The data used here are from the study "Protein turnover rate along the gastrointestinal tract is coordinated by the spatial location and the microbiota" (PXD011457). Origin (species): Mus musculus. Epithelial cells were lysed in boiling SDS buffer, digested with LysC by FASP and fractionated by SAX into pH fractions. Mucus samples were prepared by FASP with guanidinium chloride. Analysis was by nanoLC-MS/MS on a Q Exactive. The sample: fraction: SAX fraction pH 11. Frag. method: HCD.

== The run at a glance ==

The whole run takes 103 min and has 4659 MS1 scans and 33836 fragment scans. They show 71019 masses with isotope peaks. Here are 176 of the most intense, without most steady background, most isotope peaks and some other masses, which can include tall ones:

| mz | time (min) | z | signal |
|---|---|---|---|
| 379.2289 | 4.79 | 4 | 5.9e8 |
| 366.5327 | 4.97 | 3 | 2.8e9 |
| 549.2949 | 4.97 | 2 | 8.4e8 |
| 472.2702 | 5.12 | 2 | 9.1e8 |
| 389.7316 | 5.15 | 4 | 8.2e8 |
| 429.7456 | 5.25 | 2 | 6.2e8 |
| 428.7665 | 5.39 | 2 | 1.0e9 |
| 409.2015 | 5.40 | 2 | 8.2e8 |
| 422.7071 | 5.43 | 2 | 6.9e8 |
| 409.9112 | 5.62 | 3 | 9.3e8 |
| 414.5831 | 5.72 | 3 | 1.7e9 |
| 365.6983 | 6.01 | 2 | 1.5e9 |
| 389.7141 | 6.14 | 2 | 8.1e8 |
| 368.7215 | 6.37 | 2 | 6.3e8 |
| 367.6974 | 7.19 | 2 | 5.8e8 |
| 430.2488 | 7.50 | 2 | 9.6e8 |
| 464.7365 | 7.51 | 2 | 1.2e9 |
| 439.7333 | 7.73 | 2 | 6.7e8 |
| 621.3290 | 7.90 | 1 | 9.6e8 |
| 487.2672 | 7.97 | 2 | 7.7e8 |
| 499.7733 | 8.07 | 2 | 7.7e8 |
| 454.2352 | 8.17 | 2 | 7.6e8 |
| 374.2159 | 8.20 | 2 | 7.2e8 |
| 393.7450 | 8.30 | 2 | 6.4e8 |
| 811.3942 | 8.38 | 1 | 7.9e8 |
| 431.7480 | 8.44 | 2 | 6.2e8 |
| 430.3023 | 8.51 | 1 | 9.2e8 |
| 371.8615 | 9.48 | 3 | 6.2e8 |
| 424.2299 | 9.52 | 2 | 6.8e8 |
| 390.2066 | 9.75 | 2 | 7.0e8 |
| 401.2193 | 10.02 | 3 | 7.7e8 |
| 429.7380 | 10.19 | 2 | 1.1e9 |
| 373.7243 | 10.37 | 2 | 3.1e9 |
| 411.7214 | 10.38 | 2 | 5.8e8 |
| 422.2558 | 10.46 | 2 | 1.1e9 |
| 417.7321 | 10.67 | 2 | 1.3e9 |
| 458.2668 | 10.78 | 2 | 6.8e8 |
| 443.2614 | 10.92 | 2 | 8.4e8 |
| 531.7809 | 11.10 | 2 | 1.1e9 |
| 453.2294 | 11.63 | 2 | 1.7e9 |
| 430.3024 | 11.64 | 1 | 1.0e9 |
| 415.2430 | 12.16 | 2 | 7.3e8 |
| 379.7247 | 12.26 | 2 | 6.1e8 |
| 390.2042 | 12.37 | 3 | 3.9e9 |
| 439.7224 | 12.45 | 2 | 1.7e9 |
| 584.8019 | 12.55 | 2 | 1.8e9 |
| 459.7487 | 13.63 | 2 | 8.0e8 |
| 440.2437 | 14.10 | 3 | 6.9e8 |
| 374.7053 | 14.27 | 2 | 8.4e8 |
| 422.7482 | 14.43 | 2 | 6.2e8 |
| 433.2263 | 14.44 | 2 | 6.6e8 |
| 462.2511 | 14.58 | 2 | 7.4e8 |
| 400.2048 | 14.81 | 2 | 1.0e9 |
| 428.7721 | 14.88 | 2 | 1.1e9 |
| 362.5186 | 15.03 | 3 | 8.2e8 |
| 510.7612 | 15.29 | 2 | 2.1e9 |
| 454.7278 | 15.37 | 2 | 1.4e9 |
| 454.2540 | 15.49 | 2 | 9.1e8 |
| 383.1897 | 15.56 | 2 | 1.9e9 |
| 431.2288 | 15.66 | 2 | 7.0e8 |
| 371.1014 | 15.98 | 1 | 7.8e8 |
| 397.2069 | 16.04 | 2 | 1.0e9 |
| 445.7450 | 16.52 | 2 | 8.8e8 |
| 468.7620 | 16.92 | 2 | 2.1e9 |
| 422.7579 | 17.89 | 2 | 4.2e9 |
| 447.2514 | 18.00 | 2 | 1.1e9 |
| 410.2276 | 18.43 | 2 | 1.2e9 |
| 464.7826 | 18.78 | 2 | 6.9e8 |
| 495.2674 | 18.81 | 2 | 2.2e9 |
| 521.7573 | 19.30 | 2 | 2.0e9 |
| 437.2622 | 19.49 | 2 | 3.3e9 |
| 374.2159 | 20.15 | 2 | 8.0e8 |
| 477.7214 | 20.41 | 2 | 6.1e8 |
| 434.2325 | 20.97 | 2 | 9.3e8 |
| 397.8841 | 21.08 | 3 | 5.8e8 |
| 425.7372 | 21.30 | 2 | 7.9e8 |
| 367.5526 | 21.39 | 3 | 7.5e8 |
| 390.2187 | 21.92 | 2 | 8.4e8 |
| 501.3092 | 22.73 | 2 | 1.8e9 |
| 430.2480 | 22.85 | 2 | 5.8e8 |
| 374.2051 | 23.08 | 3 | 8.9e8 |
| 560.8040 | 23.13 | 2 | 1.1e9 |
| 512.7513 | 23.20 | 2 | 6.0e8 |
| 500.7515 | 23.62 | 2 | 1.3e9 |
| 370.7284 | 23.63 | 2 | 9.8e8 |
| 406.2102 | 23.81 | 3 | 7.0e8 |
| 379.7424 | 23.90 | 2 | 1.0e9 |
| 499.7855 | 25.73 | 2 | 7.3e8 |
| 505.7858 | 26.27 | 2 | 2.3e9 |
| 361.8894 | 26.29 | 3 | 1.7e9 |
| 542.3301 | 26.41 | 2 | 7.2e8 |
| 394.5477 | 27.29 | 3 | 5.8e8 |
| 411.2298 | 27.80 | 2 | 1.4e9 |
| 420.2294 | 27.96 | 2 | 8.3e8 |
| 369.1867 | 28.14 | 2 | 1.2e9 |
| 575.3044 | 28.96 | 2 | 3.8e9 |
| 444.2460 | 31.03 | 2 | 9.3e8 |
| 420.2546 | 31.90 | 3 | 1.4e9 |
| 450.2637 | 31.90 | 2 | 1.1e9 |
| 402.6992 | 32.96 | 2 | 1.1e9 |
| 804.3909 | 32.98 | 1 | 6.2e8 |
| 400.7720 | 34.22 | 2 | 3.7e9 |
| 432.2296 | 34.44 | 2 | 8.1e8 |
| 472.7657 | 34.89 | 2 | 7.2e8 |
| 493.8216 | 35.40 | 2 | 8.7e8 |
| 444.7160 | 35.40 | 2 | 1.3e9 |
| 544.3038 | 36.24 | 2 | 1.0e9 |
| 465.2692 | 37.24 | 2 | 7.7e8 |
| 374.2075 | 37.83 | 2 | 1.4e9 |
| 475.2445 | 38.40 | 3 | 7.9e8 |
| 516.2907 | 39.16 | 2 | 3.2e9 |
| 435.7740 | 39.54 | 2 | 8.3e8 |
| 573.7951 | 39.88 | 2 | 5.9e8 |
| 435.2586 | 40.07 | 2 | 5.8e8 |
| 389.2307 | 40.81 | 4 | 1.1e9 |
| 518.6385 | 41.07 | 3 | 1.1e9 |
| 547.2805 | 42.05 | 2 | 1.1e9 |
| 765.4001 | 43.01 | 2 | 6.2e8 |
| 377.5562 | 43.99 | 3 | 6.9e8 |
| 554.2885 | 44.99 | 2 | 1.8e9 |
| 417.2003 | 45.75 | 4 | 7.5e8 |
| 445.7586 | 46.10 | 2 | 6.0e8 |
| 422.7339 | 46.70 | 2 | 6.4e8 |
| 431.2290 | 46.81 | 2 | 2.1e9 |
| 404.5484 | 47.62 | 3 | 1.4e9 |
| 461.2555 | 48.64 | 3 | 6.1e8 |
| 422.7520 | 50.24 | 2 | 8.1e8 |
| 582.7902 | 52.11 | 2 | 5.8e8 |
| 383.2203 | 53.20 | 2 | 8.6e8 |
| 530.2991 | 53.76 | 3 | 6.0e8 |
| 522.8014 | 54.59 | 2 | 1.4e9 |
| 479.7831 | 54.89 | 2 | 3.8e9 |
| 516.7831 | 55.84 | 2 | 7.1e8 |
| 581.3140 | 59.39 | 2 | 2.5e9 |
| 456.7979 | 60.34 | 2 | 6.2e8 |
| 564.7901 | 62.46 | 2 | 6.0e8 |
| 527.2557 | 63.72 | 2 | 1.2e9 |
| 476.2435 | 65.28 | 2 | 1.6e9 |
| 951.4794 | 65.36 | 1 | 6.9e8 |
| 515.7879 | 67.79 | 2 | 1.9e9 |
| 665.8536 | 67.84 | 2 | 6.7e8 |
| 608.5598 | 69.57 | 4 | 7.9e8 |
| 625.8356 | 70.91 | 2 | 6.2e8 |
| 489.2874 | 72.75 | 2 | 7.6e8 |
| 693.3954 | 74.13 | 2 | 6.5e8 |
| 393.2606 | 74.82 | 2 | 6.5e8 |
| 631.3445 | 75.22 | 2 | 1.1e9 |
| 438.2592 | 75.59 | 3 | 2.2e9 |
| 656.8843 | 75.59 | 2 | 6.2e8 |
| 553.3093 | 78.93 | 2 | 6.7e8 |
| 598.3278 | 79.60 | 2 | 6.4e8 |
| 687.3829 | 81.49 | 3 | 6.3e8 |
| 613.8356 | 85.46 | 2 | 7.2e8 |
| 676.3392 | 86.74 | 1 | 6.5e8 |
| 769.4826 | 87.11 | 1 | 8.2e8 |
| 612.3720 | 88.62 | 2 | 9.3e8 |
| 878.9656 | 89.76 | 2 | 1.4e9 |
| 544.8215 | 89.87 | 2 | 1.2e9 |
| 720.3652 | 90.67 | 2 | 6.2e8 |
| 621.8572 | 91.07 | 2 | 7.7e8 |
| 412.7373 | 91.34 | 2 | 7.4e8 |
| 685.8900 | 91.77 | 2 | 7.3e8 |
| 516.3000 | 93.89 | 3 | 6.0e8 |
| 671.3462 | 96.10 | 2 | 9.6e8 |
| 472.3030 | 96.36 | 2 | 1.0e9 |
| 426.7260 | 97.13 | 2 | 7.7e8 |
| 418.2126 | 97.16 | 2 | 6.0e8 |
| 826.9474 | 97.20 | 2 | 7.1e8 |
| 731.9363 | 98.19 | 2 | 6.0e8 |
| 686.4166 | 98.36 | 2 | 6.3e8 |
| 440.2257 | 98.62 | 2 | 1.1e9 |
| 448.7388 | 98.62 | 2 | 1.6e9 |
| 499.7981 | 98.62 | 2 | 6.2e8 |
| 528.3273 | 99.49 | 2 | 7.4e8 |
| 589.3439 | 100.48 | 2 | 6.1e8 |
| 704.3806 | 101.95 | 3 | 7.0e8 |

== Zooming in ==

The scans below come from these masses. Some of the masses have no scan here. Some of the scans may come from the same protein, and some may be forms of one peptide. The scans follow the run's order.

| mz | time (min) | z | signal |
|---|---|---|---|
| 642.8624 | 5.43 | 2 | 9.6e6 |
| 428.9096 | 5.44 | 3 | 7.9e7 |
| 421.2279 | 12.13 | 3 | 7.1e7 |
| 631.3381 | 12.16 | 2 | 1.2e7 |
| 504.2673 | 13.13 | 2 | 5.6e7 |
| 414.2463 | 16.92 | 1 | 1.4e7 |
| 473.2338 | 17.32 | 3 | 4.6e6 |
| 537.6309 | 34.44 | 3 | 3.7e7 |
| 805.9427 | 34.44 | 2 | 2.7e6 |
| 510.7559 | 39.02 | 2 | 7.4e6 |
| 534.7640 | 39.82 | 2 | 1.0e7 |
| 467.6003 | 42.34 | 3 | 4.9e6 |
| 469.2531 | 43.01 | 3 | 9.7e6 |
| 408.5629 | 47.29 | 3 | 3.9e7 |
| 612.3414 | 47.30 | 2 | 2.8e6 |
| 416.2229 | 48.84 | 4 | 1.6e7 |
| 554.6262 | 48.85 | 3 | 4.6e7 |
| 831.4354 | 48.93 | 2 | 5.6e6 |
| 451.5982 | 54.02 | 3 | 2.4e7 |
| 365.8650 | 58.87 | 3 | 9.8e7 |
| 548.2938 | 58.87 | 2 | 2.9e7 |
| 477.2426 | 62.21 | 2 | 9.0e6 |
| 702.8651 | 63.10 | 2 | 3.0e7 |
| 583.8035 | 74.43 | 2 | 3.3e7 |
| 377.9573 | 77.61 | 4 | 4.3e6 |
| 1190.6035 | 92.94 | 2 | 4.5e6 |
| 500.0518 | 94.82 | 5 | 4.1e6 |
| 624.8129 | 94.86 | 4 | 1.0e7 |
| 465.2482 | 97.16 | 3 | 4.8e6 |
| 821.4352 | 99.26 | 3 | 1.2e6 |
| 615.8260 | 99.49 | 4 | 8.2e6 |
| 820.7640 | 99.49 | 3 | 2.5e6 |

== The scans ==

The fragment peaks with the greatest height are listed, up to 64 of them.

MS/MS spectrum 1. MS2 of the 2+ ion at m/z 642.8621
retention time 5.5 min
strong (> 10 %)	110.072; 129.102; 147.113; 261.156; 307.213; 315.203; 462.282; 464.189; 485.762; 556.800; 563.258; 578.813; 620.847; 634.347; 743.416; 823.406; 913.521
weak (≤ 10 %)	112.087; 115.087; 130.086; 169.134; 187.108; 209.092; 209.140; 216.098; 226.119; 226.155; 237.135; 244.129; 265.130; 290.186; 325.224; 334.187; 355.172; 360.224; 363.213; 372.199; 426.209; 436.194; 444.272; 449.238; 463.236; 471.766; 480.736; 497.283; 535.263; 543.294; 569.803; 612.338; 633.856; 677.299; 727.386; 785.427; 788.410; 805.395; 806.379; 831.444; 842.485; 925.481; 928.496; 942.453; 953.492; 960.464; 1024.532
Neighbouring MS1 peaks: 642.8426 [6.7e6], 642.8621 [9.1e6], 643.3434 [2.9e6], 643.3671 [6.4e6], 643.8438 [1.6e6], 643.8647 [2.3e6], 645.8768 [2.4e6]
ID: TNRAVANSRPAK, 99%
Identified fragments: 147.113 (y1+), 315.203 (y3+), 743.416 (y7+), 842.485 (y8+), 913.521 (y9+), 216.098 (b2+), 372.199 (b3+), 727.386 (b7+), 485.762 (b9++), 569.803 (b11++), 129.102 (y1-H2O+), 130.086 (y1-NH3+), 355.172 (b3-NH3+), 426.209 (b4-NH3+), 953.492 (b9-NH3+), 633.856 (parent-H2O++), 634.347 (parent-NH3++), 112.087 (Imm-R-NH3)

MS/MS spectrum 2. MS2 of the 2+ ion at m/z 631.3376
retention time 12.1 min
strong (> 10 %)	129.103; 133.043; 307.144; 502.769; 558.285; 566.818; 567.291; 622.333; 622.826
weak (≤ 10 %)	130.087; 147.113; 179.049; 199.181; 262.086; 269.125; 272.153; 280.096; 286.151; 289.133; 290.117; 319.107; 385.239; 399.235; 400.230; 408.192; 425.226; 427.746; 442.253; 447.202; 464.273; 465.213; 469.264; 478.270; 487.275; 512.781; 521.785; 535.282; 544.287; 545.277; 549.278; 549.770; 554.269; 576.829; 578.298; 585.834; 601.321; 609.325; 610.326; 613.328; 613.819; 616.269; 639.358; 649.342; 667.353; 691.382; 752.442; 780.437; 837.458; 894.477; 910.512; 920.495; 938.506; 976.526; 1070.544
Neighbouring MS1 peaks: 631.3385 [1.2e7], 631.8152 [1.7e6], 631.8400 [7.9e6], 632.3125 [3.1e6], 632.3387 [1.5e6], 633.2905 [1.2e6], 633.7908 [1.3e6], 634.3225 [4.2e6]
ID: ERREILGTC(cam)K, 99%
Identified fragments: 147.113 (y1+), 307.144 (y2+), 408.192 (y3+), 465.213 (y4+), 578.298 (y5+), 691.382 (y6+), 976.526 (y8+), 566.818 (y9++), 286.151 (b2+), 442.253 (b3+), 399.235 (b6++), 427.746 (b7++), 478.270 (b8++), 558.285 (b9++), 129.103 (y1-H2O+), 130.087 (y1-NH3+), 289.133 (y2-H2O+), 290.117 (y2-NH3+), 447.202 (y4-H2O+), 269.125 (b2-NH3+), 425.226 (b3-NH3+), 554.269 (b4-NH3+), 667.353 (b5-NH3+), 780.437 (b6-NH3+), 837.458 (b7-NH3+), 938.506 (b8-NH3+), 469.264 (b8-H2O++), 549.278 (b9-H2O++), 549.770 (b9-NH3++), 622.333 (parent-H2O++), 622.826 (parent-NH3++), 262.086 (TC(cam) internal), 319.107 (GTC(cam) internal), 133.043 (Imm-C(cam))

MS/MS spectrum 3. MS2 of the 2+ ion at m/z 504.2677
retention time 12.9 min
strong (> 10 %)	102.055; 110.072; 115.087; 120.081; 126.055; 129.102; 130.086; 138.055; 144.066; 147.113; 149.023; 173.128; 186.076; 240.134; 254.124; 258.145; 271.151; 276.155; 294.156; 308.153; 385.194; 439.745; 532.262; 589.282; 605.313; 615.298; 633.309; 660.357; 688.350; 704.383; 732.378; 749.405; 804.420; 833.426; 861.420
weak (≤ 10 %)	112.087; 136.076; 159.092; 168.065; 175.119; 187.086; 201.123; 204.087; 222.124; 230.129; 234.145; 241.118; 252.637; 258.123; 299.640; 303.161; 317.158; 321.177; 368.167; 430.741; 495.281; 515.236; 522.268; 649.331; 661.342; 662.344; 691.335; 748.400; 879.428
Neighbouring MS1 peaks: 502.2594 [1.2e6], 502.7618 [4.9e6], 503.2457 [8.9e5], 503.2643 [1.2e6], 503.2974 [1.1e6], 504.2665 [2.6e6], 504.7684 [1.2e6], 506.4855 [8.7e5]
ID: NRNFTVEK, 99%
Identified fragments: 147.113 (y1+), 276.155 (y2+), 271.151 (b2+), 385.194 (b3+), 532.262 (b4+), 633.309 (b5+), 317.158 (b5++), 732.378 (b6+), 861.420 (b7+), 129.102 (y1-H2O+), 130.086 (y1-NH3+), 258.145 (y2-H2O+), 230.129 (y4-NH3++), 254.124 (b2-NH3+), 368.167 (b3-NH3+), 515.236 (b4-NH3+), 258.123 (b4-NH3++), 615.298 (b5-H2O+), 308.153 (b5-H2O++), 605.313 (a5+), 704.383 (a6+), 833.426 (a7+), 102.055 (Imm-E), 112.087 (Imm-R-NH3), 120.081 (Imm-F)

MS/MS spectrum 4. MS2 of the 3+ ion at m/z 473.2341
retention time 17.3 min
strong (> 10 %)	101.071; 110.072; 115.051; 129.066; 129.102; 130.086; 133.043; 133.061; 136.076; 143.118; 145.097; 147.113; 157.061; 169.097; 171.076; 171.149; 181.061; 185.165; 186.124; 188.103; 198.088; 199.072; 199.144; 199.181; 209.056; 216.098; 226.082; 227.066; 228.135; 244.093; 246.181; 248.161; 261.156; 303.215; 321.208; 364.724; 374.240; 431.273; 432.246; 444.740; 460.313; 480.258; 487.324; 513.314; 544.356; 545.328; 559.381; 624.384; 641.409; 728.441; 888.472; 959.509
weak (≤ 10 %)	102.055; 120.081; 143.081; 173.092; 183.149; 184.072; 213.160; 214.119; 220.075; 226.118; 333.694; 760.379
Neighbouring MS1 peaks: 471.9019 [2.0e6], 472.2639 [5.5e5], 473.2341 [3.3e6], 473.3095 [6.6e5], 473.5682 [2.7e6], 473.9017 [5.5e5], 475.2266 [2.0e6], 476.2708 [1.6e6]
ID: DQNTAC(cam)SPLQRK, 99%
Identified fragments: 147.113 (y1+), 303.215 (y2+), 431.273 (y3+), 544.356 (y4+), 641.409 (y5+), 321.208 (y5++), 728.441 (y6+), 364.724 (y6++), 888.472 (y7+), 444.740 (y7++), 959.509 (y8+), 480.258 (y8++), 244.093 (b2+), 129.102 (y1-H2O+), 130.086 (y1-NH3+), 624.384 (y5-NH3+), 226.082 (b2-H2O+), 227.066 (b2-NH3+), 216.098 (a2+), 101.071 (Imm-Q), 133.043 (Imm-C(cam))

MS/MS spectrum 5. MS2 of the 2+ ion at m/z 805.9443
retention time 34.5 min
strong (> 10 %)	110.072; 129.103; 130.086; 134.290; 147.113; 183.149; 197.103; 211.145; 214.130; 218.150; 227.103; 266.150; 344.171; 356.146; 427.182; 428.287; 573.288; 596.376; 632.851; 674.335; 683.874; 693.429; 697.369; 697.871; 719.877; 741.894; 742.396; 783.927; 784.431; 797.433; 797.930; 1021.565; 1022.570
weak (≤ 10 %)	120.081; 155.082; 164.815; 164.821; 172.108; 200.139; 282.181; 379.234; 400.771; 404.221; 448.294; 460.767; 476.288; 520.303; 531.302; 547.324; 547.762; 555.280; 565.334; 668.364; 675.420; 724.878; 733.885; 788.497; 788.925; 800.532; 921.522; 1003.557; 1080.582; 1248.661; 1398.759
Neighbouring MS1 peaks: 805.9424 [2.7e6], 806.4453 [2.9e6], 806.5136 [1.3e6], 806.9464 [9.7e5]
ID: GRFAVHRITPEEAK, 99%
Identified fragments: 147.113 (y1+), 218.150 (y2+), 573.288 (y5+), 674.335 (y6+), 1080.582 (y9+), 214.130 (b2+), 531.302 (b5+), 668.364 (b6+), 632.851 (b11++), 697.369 (b12++), 129.103 (y1-H2O+), 130.086 (y1-NH3+), 200.139 (y2-H2O+), 555.280 (y5-H2O+), 197.103 (b2-NH3+), 344.171 (b3-NH3+), 404.221 (b7-NH3++), 460.767 (b8-NH3++), 1021.565 (b9-NH3+), 797.433 (parent-NH3++), 356.146 (PEE internal), 427.182 (PEEA internal), 110.072 (Imm-H), 120.081 (Imm-F), 697.871 (b12++ 13C), 1022.570 (b9-NH3+ 13C)

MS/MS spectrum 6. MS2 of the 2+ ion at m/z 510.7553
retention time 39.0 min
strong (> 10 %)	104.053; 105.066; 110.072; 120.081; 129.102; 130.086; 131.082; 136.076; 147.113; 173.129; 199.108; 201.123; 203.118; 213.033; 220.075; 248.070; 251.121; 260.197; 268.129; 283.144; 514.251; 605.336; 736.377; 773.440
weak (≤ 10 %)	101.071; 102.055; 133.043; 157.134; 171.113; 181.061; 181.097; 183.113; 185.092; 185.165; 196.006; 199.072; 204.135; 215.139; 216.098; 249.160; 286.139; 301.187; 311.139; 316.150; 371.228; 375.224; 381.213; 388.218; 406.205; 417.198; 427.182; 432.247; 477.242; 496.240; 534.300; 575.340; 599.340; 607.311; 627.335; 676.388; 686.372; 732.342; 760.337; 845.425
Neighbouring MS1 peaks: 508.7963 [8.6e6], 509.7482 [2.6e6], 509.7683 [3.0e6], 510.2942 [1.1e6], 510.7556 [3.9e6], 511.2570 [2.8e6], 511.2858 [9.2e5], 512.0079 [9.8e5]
ID: SC(cam)PTSLDIK, 99%
Identified fragments: 147.113 (y1+), 260.197 (y2+), 375.224 (y3+), 575.340 (y5+), 676.388 (y6+), 773.440 (y7+), 248.070 (b2+), 129.102 (y1-H2O+), 130.086 (y1-NH3+), 220.075 (a2+), 268.129 (PTS-H2O internal), 286.139 (PTS internal), 316.150 (SLD internal), 417.198 (TSLD internal), 514.251 (PTSLD internal), 627.335 (PTSLDI internal), 133.043 (Imm-C(cam))

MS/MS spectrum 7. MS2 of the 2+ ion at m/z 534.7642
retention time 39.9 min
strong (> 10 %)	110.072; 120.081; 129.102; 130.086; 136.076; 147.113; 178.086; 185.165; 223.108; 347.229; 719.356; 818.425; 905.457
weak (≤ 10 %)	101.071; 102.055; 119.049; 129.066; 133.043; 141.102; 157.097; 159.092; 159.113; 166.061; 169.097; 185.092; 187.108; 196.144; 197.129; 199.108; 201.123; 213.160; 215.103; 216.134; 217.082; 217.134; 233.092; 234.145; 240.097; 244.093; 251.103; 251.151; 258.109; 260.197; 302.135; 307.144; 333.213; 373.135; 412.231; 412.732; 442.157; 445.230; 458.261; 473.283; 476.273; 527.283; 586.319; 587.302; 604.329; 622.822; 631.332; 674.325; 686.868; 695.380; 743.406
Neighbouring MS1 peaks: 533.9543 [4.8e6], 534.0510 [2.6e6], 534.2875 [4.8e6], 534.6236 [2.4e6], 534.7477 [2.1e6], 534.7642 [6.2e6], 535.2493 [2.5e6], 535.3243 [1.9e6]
ID: YSVDQESLK, 99%
Identified fragments: 147.113 (y1+), 260.197 (y2+), 347.229 (y3+), 476.273 (y4+), 604.329 (y5+), 719.356 (y6+), 818.425 (y7+), 905.457 (y8+), 251.103 (b2+), 129.102 (y1-H2O+), 130.086 (y1-NH3+), 458.261 (y4-H2O+), 586.319 (y5-H2O+), 587.302 (y5-NH3+), 233.092 (b2-H2O+), 223.108 (a2+), 159.113 (SV-CO internal), 169.097 (SV-H2O internal), 187.108 (SV internal), 201.123 (SL internal), 215.103 (VD internal), 217.082 (ES internal), 240.097 (QE-H2O internal), 244.093 (DQ internal), 258.109 (QE internal), 302.135 (SVD internal), 373.135 (DQE internal), 101.071 (Imm-Q), 102.055 (Imm-E), 136.076 (Imm-Y)

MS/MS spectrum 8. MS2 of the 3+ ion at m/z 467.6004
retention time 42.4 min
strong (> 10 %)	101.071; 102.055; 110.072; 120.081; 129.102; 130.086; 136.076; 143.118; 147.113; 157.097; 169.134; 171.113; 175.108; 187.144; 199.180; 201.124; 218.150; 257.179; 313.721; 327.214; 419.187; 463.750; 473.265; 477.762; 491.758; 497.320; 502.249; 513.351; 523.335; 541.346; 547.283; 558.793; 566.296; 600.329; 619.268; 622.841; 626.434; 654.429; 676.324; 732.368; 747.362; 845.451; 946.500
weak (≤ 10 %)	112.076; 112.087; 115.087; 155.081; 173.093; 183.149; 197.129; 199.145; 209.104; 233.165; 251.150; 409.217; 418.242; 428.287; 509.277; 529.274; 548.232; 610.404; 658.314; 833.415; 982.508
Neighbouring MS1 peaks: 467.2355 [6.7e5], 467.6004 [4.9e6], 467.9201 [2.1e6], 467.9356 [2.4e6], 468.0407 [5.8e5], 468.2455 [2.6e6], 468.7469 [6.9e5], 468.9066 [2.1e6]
ID: GIRLTIAEERDK, 99%
Identified fragments: 147.113 (y1+), 418.242 (y3+), 547.283 (y4+), 676.324 (y5+), 747.362 (y6+), 171.113 (b2+), 327.214 (b3+), 541.346 (b5+), 654.429 (b6+), 129.102 (y1-H2O+), 130.086 (y1-NH3+), 529.274 (y4-H2O+), 658.314 (y5-H2O+), 523.335 (b5-H2O+), 143.118 (a2+), 513.351 (a5+), 626.434 (a6+), 102.055 (Imm-E), 112.087 (Imm-R-NH3)

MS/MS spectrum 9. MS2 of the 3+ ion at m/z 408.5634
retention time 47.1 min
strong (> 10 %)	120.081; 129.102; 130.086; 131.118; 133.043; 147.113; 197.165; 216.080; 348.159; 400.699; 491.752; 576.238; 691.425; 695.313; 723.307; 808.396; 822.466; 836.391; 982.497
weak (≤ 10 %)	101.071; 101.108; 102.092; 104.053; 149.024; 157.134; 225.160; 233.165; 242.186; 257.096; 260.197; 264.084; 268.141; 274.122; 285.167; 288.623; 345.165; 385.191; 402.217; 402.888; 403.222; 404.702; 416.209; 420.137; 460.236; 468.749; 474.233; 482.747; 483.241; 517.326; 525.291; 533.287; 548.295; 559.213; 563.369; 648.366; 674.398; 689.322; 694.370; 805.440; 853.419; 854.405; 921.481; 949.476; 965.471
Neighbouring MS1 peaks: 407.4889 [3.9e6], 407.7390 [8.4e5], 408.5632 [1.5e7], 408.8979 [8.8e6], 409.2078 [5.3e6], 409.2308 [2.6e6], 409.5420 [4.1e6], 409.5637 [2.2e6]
ID: KIC(cam)MQRFIK, 99%
Identified fragments: 147.113 (y1+), 260.197 (y2+), 563.369 (y4+), 691.425 (y5+), 822.466 (y6+), 982.497 (y7+), 491.752 (y7++), 548.295 (y8++), 242.186 (b2+), 402.217 (b3+), 482.747 (b7++), 129.102 (y1-H2O+), 130.086 (y1-NH3+), 674.398 (y5-NH3+), 805.440 (y6-NH3+), 403.222 (y6-NH3++), 965.471 (y7-NH3+), 483.241 (y7-NH3++), 225.160 (b2-NH3+), 385.191 (b3-NH3+), 400.699 (b6-NH3++), 474.233 (b7-NH3++), 101.108 (a1+), 402.888 (parent-NH3+++), 274.122 (IC(cam) internal), 285.167 (QR internal), 416.209 (MQR internal), 420.137 (C(cam)MQ internal), 576.238 (C(cam)MQR internal), 101.071 (Imm-Q), 104.053 (Imm-M), 120.081 (Imm-F), 133.043 (Imm-C(cam))

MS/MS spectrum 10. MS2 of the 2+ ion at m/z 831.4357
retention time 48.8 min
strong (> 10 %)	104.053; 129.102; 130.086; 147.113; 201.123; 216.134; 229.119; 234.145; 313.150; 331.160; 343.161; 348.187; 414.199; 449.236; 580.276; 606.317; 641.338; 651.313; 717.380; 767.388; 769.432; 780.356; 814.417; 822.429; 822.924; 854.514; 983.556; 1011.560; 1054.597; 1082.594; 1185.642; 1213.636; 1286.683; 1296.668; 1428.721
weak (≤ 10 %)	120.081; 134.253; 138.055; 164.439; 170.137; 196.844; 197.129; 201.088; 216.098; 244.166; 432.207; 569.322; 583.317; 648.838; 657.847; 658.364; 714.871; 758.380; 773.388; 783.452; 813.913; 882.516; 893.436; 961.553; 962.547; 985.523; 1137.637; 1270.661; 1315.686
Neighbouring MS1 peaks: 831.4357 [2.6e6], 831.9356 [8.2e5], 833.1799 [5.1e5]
ID: VENAARKLEAMTNSK, 99%
Identified fragments: 147.113 (y1+), 234.145 (y2+), 348.187 (y3+), 449.236 (y4+), 580.276 (y5+), 651.313 (y6+), 780.356 (y7+), 893.436 (y8+), 717.380 (y13++), 229.119 (b2+), 343.161 (b3+), 414.199 (b4+), 641.338 (b6+), 769.432 (b7+), 882.516 (b8+), 1011.560 (b9+), 1082.594 (b10+), 1213.636 (b11+), 657.847 (b12++), 1428.721 (b13+), 714.871 (b13++), 758.380 (b14++), 129.102 (y1-H2O+), 130.086 (y1-NH3+), 216.134 (y2-H2O+), 331.160 (y3-NH3+), 432.207 (y4-NH3+), 773.388 (y14-NH3++), 1296.668 (b12-H2O+), 648.838 (b12-H2O++), 201.123 (a2+), 1054.597 (a10+), 1185.642 (a11+), 822.429 (parent-H2O++), 822.924 (parent-NH3++), 201.088 (EA internal), 216.098 (TN internal), 104.053 (Imm-M)

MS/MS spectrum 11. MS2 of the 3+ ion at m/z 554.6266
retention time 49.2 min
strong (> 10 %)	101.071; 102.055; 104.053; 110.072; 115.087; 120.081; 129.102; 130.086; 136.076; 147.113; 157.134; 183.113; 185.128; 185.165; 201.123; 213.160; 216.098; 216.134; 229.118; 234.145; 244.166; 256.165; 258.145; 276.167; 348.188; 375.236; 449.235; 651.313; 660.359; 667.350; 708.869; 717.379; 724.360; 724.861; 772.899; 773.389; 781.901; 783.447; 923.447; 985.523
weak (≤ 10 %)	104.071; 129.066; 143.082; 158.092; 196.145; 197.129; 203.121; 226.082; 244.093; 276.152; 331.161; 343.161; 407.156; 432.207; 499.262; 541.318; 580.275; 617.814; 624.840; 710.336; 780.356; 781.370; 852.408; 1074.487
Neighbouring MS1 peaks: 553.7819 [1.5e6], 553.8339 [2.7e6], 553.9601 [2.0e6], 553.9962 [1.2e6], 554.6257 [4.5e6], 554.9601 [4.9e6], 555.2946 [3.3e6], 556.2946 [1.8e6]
Same neutral mass as scan 10, in a different charge state and at about the same time. Shared peaks include that scan's y1+, y2+, y3+, y4+, y5+, y6+, y7+ and y13++.
ID: VENAARKLEAMTNSK, 99%
Identified fragments: 147.113 (y1+), 234.145 (y2+), 348.188 (y3+), 449.235 (y4+), 580.275 (y5+), 651.313 (y6+), 780.356 (y7+), 624.840 (y11++), 660.359 (y12++), 717.379 (y13++), 781.901 (y14++), 229.118 (b2+), 343.161 (b3+), 129.102 (y1-H2O+), 130.086 (y1-NH3+), 216.134 (y2-H2O+), 331.161 (y3-NH3+), 432.207 (y4-NH3+), 708.869 (y13-NH3++), 772.899 (y14-H2O++), 773.389 (y14-NH3++), 201.123 (a2+), 115.087 (AA-CO internal), 143.082 (AA internal), 216.098 (TN internal), 226.082 (EN-H2O internal), 244.093 (EN internal), 102.055 (Imm-E), 104.053 (Imm-M)

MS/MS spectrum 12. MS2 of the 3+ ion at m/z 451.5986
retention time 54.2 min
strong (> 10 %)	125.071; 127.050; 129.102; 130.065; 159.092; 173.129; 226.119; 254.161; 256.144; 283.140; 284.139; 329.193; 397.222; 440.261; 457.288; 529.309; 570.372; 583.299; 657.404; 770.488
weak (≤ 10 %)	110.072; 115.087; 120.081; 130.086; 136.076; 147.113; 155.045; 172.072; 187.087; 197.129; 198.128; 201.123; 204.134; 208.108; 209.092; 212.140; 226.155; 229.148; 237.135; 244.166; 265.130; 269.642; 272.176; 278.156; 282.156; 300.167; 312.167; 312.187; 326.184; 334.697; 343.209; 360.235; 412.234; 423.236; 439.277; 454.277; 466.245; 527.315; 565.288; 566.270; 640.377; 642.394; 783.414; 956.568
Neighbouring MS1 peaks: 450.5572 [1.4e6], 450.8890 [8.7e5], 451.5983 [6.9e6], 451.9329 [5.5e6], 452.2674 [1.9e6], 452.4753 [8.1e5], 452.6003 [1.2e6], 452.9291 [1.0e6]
ID: GNKPWISLPRGK, 99%
Identified fragments: 147.113 (y1+), 204.134 (y2+), 360.235 (y3+), 457.288 (y4+), 229.148 (y4++), 570.372 (y5+), 657.404 (y6+), 770.488 (y7+), 956.568 (y8+), 527.315 (y9++), 172.072 (b2+), 300.167 (b3+), 397.222 (b4+), 583.299 (b5+), 783.414 (b7+), 129.102 (y1-H2O+), 130.086 (y1-NH3+), 343.209 (y3-NH3+), 439.277 (y4-H2O+), 440.261 (y4-NH3+), 640.377 (y6-NH3+), 155.045 (b2-NH3+), 282.156 (b3-H2O+), 283.140 (b3-NH3+), 565.288 (b5-H2O+), 566.270 (b5-NH3+), 173.129 (IS-CO internal), 201.123 (IS internal), 226.155 (KP internal), 254.161 (PR internal), 256.144 (PW-CO internal), 284.139 (PW internal), 412.234 (KPW internal), 454.277 (SLPR internal), 159.092 (Imm-W)

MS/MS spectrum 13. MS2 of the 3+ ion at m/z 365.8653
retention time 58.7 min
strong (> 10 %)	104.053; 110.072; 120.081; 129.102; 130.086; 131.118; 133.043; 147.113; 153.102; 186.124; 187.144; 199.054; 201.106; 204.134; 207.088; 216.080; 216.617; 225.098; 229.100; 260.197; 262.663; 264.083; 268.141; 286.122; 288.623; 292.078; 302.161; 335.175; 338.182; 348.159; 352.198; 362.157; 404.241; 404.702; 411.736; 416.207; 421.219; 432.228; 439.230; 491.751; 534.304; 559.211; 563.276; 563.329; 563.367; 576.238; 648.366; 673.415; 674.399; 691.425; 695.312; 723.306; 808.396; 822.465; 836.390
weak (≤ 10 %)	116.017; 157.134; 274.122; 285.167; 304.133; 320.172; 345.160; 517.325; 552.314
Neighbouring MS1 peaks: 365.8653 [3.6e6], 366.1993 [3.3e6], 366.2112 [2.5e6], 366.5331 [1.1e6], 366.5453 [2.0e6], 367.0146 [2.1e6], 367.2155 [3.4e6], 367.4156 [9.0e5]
Compared with scan 9, this peptide measures about 128.09 Da lighter. Shared peaks include scan 9's y1+, y2+, y4+, y5+, y6+ and y7++. Moved by the same mass: that scan's b3+ to 274.122 (b2+ here).
ID: IC(cam)MQRFIK, 99%
Identified fragments: 147.113 (y1+), 260.197 (y2+), 204.134 (y3++), 563.367 (y4+), 691.425 (y5+), 822.465 (y6+), 411.736 (y6++), 491.751 (y7++), 274.122 (b2+), 836.390 (b6+), 129.102 (y1-H2O+), 130.086 (y1-NH3+), 674.399 (y5-NH3+), 808.396 (a6+), 416.207 (MQR internal), 563.276 (MQRF internal), 576.238 (C(cam)MQR internal), 104.053 (Imm-M), 120.081 (Imm-F), 133.043 (Imm-C(cam))

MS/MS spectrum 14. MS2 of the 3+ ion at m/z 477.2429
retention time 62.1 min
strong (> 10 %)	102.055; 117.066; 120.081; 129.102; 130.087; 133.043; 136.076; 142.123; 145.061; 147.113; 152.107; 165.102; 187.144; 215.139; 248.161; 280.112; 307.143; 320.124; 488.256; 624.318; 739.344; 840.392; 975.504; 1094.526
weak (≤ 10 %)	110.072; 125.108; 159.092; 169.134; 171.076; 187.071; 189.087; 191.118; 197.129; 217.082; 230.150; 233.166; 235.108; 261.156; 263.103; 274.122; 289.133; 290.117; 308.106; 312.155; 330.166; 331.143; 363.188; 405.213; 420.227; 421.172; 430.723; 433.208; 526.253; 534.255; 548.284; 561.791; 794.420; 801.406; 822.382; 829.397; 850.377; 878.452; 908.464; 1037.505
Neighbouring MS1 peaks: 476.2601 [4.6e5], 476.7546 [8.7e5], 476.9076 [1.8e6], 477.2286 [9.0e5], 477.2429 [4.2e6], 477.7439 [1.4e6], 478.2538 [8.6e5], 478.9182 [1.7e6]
ID: SGENFRLVYDTK with an M+1 precursor, 85%
Identified fragments: 147.113 (y1+), 248.161 (y2+), 363.188 (y3+), 526.253 (y4+), 145.061 (b2+), 129.102 (y1-H2O+), 130.087 (y1-NH3+), 230.150 (y2-H2O+), 117.066 (a2+), 102.055 (Imm-E), 120.081 (Imm-F), 136.076 (Imm-Y)

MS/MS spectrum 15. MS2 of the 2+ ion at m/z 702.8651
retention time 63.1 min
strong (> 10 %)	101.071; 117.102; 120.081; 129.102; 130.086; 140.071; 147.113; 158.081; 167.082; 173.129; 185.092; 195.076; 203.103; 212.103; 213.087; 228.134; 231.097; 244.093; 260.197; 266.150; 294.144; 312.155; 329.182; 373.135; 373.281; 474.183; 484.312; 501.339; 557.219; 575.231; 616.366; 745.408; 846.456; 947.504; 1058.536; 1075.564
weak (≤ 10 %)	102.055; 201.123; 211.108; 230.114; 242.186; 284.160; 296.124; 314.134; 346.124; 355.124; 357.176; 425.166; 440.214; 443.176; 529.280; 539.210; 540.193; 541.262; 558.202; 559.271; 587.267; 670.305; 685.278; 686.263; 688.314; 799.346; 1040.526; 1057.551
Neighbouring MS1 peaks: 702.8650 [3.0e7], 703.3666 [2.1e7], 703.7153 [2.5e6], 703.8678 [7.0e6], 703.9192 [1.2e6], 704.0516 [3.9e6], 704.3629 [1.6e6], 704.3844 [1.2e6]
ID: ETVQTTEDQILK, 99%
Identified fragments: 147.113 (y1+), 260.197 (y2+), 373.281 (y3+), 501.339 (y4+), 616.366 (y5+), 745.408 (y6+), 846.456 (y7+), 947.504 (y8+), 1075.564 (y9+), 231.097 (b2+), 559.271 (b5+), 129.102 (y1-H2O+), 130.086 (y1-NH3+), 242.186 (y2-H2O+), 484.312 (y4-NH3+), 1057.551 (y9-H2O+), 1058.536 (y9-NH3+), 529.280 (y9-H2O++), 213.087 (b2-H2O+), 312.155 (b3-H2O+), 440.214 (b4-H2O+), 541.262 (b5-H2O+), 102.055 (a1+), 203.103 (a2+), 173.129 (TV-CO internal), 201.123 (TV internal), 212.103 (QT-H2O internal), 228.134 (VQ internal), 230.114 (QT internal), 244.093 (DQ internal), 329.182 (TVQ internal), 346.124 (TED internal), 355.124 (EDQ-H2O internal), 357.176 (DQI internal), 373.135 (EDQ internal), 474.183 (TEDQ internal), 101.071 (Imm-Q)

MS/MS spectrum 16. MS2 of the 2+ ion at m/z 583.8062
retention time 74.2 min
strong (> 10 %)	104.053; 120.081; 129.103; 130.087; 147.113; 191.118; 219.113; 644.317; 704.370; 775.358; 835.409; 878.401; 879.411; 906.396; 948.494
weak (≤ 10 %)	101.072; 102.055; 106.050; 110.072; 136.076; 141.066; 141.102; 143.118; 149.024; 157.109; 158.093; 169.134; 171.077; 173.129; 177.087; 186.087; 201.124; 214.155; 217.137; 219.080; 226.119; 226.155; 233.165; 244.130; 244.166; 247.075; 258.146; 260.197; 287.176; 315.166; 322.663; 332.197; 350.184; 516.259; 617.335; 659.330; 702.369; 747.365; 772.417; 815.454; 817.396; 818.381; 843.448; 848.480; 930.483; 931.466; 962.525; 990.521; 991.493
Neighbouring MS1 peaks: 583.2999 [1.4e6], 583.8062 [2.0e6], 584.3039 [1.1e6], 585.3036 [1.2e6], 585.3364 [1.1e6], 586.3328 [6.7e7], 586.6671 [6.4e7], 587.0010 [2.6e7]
ID: AFLMSRGLNAS, 98%
Identified fragments: 106.050 (y1+), 177.087 (y2+), 617.335 (y6+), 704.370 (y7+), 835.409 (y8+), 948.494 (y9+), 219.113 (b2+), 332.197 (b3+), 990.521 (b9+), 817.396 (y8-H2O+), 818.381 (y8-NH3+), 930.483 (y9-H2O+), 931.466 (y9-NH3+), 191.118 (a2+), 962.525 (a9+), 158.093 (NA-CO internal), 186.087 (NA internal), 219.080 (MS internal), 104.053 (Imm-M), 120.081 (Imm-F)

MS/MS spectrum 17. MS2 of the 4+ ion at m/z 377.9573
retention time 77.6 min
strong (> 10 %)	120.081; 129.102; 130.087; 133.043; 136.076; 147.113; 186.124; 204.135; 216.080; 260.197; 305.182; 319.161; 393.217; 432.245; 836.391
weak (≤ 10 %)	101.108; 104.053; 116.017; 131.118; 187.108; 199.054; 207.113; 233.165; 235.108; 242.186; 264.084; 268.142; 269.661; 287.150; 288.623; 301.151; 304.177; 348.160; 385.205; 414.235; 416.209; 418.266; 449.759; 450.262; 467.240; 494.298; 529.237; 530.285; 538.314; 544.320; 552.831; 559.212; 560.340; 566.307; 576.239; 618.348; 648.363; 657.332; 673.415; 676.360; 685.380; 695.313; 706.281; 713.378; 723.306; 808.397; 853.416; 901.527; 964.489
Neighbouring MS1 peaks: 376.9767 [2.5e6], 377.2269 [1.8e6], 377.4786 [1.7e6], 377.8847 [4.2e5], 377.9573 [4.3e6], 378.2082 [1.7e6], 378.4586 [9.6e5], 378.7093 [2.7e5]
Relative to scan 13, the neutral mass is about 413.23 Da heavier. Shared peaks include that scan's b6+ and y1+. Shifted by that mass, divided by the ion's charge: that scan's y6++ to 618.348 (y10++ here).
ID: IC(cam)MQRFIKIDGK, 99%
Identified fragments: 147.113 (y1+), 204.135 (y2+), 319.161 (y3+), 432.245 (y4+), 560.340 (y5+), 552.831 (y9++), 618.348 (y10++), 836.391 (b6+), 129.102 (y1-H2O+), 130.087 (y1-NH3+), 186.124 (y2-H2O+), 187.108 (y2-NH3+), 301.151 (y3-H2O+), 414.235 (y4-H2O+), 544.320 (y9-NH3++), 530.285 (b8-H2O++), 808.397 (a6+), 416.209 (MQR internal), 576.239 (C(cam)MQR internal), 101.108 (Imm-K), 104.053 (Imm-M), 120.081 (Imm-F), 133.043 (Imm-C(cam))

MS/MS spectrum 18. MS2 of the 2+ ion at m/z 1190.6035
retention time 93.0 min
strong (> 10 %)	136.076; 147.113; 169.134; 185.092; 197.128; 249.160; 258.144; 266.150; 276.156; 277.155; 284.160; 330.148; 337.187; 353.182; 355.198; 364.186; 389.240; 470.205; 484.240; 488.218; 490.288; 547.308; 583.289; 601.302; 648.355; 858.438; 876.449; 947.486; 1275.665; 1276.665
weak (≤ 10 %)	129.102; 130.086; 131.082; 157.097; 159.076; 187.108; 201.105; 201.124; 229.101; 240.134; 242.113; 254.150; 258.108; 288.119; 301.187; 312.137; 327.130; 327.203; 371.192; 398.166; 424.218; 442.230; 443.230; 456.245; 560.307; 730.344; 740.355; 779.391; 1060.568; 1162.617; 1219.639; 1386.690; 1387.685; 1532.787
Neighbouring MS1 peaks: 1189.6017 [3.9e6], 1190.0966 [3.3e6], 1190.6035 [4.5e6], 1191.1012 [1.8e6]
ID: no peptide assigned

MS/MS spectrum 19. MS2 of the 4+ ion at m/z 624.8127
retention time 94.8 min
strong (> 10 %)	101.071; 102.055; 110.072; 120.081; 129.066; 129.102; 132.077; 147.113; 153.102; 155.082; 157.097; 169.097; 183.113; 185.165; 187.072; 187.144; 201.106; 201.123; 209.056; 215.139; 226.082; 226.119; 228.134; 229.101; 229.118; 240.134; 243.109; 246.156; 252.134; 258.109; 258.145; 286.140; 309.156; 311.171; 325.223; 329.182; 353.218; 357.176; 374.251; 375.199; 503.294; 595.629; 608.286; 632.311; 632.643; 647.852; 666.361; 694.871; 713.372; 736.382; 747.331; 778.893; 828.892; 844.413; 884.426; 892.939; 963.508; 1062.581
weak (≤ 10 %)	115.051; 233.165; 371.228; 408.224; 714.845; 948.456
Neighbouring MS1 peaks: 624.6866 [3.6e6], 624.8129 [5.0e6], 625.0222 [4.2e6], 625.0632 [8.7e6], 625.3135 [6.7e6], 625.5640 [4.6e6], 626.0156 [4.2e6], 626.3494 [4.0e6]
ID: AGEVINQPMMMAARQLHDEARK, 99%
Identified fragments: 147.113 (y1+), 374.251 (y3+), 503.294 (y4+), 647.852 (y11++), 713.372 (y12++), 778.893 (y13++), 844.413 (y14++), 892.939 (y15++), 595.629 (y15+++), 129.066 (b2+), 258.109 (b3+), 357.176 (b4+), 129.102 (y1-H2O+), 884.426 (y15-NH3++), 948.456 (y16-NH3++), 101.071 (a2+), 329.182 (a4+), 286.140 (GEV internal), 102.055 (Imm-E), 110.072 (Imm-H)

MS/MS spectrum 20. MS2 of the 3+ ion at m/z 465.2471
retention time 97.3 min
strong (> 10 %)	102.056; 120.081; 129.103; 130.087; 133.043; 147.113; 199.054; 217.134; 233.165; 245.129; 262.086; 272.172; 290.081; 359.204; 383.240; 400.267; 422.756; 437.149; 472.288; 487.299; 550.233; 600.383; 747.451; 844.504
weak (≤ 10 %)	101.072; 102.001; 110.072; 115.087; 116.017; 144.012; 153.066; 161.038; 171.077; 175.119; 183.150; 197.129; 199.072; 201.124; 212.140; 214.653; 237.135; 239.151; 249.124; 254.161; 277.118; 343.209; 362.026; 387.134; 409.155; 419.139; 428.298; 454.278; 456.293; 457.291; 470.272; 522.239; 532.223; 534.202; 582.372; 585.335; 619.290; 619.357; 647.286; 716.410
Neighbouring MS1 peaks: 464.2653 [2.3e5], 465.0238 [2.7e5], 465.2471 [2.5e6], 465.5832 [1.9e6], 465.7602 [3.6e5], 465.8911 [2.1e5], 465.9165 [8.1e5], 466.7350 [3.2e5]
ID: C(cam)EFLPFLSPRK, 99%
Identified fragments: 147.113 (y1+), 400.267 (y3+), 487.299 (y4+), 600.383 (y5+), 747.451 (y6+), 844.504 (y7+), 422.756 (y7++), 290.081 (b2+), 437.149 (b3+), 550.233 (b4+), 647.286 (b5+), 129.103 (y1-H2O+), 130.087 (y1-NH3+), 383.240 (y3-NH3+), 470.272 (y4-NH3+), 582.372 (y5-H2O+), 419.139 (b3-H2O+), 532.223 (b4-H2O+), 133.043 (a1+), 262.086 (a2+), 409.155 (a3+), 522.239 (a4+), 619.290 (a5+), 201.124 (LS internal), 217.134 (PF-CO internal), 245.129 (PF internal), 249.124 (EF-CO internal), 254.161 (PR internal), 277.118 (EF internal), 454.278 (LSPR internal), 102.056 (Imm-E), 120.081 (Imm-F)

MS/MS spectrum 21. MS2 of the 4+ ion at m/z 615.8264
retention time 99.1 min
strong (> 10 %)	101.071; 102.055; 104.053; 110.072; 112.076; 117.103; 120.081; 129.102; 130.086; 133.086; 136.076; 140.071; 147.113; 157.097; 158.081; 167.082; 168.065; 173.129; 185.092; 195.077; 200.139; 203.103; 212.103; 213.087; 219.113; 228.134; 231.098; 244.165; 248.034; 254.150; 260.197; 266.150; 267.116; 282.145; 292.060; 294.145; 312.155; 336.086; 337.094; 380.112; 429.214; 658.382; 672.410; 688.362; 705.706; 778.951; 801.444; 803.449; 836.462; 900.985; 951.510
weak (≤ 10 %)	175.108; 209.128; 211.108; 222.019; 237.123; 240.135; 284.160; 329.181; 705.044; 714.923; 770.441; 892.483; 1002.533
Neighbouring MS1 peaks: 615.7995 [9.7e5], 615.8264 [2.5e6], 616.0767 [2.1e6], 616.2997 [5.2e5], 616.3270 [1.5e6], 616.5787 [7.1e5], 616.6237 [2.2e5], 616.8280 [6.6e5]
Relative to scan 15, this peptide measures about 1055.56 Da heavier. The peaks in common include that scan's b2+, y1+ and y2+.
ID: ETVQTTEDQILKRDMPPAFIK, 99%
Identified fragments: 147.113 (y1+), 260.197 (y2+), 672.410 (y6+), 803.449 (y7+), 658.382 (y11++), 714.923 (y12++), 778.951 (y13++), 836.462 (y14++), 900.985 (y15++), 951.510 (y16++), 231.098 (b2+), 129.102 (y1-H2O+), 130.086 (y1-NH3+), 770.441 (y13-NH3++), 892.483 (y15-NH3++), 213.087 (b2-H2O+), 312.155 (b3-H2O+), 102.055 (a1+), 203.103 (a2+), 266.150 (PPA internal), 329.181 (TVQ internal), 101.071 (Imm-Q), 104.053 (Imm-M), 120.081 (Imm-F)

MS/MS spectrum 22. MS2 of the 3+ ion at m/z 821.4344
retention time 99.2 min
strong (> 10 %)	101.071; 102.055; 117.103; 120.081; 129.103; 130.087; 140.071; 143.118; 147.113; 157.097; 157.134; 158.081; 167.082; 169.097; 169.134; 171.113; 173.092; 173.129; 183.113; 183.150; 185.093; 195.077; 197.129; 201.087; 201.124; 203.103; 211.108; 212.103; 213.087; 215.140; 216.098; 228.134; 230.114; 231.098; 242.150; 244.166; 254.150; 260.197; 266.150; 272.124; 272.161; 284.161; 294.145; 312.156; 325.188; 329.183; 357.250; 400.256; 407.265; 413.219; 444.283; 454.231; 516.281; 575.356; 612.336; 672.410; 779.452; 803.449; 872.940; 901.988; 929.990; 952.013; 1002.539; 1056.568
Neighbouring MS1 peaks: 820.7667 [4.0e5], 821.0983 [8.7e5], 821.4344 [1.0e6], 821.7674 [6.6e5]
ID: ETVQTTEDQILKRDMPPAFIK with an M+2 precursor, 75%; alternatively ETVQTTEDQ(deam)ILKRDMPPAFIK with an M+1 precursor, 15%
Identified fragments (best match): 147.113 (y1+), 260.197 (y2+), 407.265 (y3+), 575.356 (y5+), 672.410 (y6+), 803.449 (y7+), 231.098 (b2+), 129.103 (y1-H2O+), 130.087 (y1-NH3+), 1056.568 (y9-H2O+), 213.087 (b2-H2O+), 312.156 (b3-H2O+), 102.055 (a1+), 203.103 (a2+), 266.150 (PPA internal), 329.183 (TVQ internal), 413.219 (PPAF internal), 101.071 (Imm-Q), 120.081 (Imm-F)

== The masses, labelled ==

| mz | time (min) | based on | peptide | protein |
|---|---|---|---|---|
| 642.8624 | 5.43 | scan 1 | TNRAVANSRPAK | Vcl |
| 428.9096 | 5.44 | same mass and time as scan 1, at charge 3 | TNRAVANSRPAK | Vcl |
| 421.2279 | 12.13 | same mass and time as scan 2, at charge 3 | ERREILGTC(cam)K | Vcl |
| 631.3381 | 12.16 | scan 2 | ERREILGTC(cam)K | Vcl |
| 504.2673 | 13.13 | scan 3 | NRNFTVEK | Vcl |
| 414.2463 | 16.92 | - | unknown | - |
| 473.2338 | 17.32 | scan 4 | DQNTAC(cam)SPLQRK | Dpyd |
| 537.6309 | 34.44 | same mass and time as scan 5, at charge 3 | GRFAVHRITPEEAK | Rps4x |
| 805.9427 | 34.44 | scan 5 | GRFAVHRITPEEAK | Rps4x |
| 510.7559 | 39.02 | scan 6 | SC(cam)PTSLDIK | Dpyd |
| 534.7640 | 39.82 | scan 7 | YSVDQESLK | Nln |
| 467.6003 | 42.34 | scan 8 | GIRLTIAEERDK | Rps4x |
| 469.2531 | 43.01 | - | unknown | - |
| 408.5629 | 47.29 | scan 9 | KIC(cam)MQRFIK | Rps4x |
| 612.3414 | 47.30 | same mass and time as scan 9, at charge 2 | KIC(cam)MQRFIK | Rps4x |
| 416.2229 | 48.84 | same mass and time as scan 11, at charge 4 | VENAARKLEAMTNSK | Vcl |
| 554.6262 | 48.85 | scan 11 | VENAARKLEAMTNSK | Vcl |
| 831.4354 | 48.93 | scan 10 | VENAARKLEAMTNSK | Vcl |
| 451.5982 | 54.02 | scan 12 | GNKPWISLPRGK | Rps4x |
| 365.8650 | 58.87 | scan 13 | IC(cam)MQRFIK | Rps4x |
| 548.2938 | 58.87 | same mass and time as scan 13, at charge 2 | IC(cam)MQRFIK | Rps4x |
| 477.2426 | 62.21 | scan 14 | SGENFRLVYDTK with an M+1 precursor | a variant or close relative of Rps4x |
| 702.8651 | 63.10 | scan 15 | ETVQTTEDQILK | Vcl |
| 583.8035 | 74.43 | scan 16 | AFLMSRGLNAS | Nln |
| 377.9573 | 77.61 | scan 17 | IC(cam)MQRFIKIDGK | Rps4x |
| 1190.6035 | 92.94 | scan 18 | unknown | - |
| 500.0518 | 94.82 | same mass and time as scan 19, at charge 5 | AGEVINQPMMMAARQLHDEARK | Vcl |
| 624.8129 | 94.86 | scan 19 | AGEVINQPMMMAARQLHDEARK | Vcl |
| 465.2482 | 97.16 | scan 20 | C(cam)EFLPFLSPRK | Dpyd |
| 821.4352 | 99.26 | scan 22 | ETVQTTEDQILKRDMPPAFIK with an M+2 precursor (uncertain) | Vcl |
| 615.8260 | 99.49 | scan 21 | ETVQTTEDQILKRDMPPAFIK | Vcl |
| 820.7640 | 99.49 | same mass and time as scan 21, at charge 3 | ETVQTTEDQILKRDMPPAFIK | Vcl |

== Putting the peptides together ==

- Scans 1, 2, 3, 10, 11, 15, 19, 21 and 22: 7 peptides of Vinculin (Vcl, Q64727). These scans cover residues 60-80, 229-236, 317-326, 367-381, 477-488 and 890-911 of its 1066 residues.
- Scans 4, 6 and 20: 3 peptides of Dihydropyrimidine dehydrogenase [NADP(+)] (Dpyd, Q8CHR6). These scans cover residues 90-98, 385-395 and 899-910 of its 1025 residues.
- Scans 5, 8, 9, 12, 13, 14 and 17: 7 peptides of Small ribosomal subunit protein eS4 (Rps4x, P62702) or of its close relatives.
- Scans 7 and 16: 2 peptides of Neurolysin, mitochondrial (Nln, Q91YP2). These scans cover residues 373-381 and 694-704 of its 704 residues.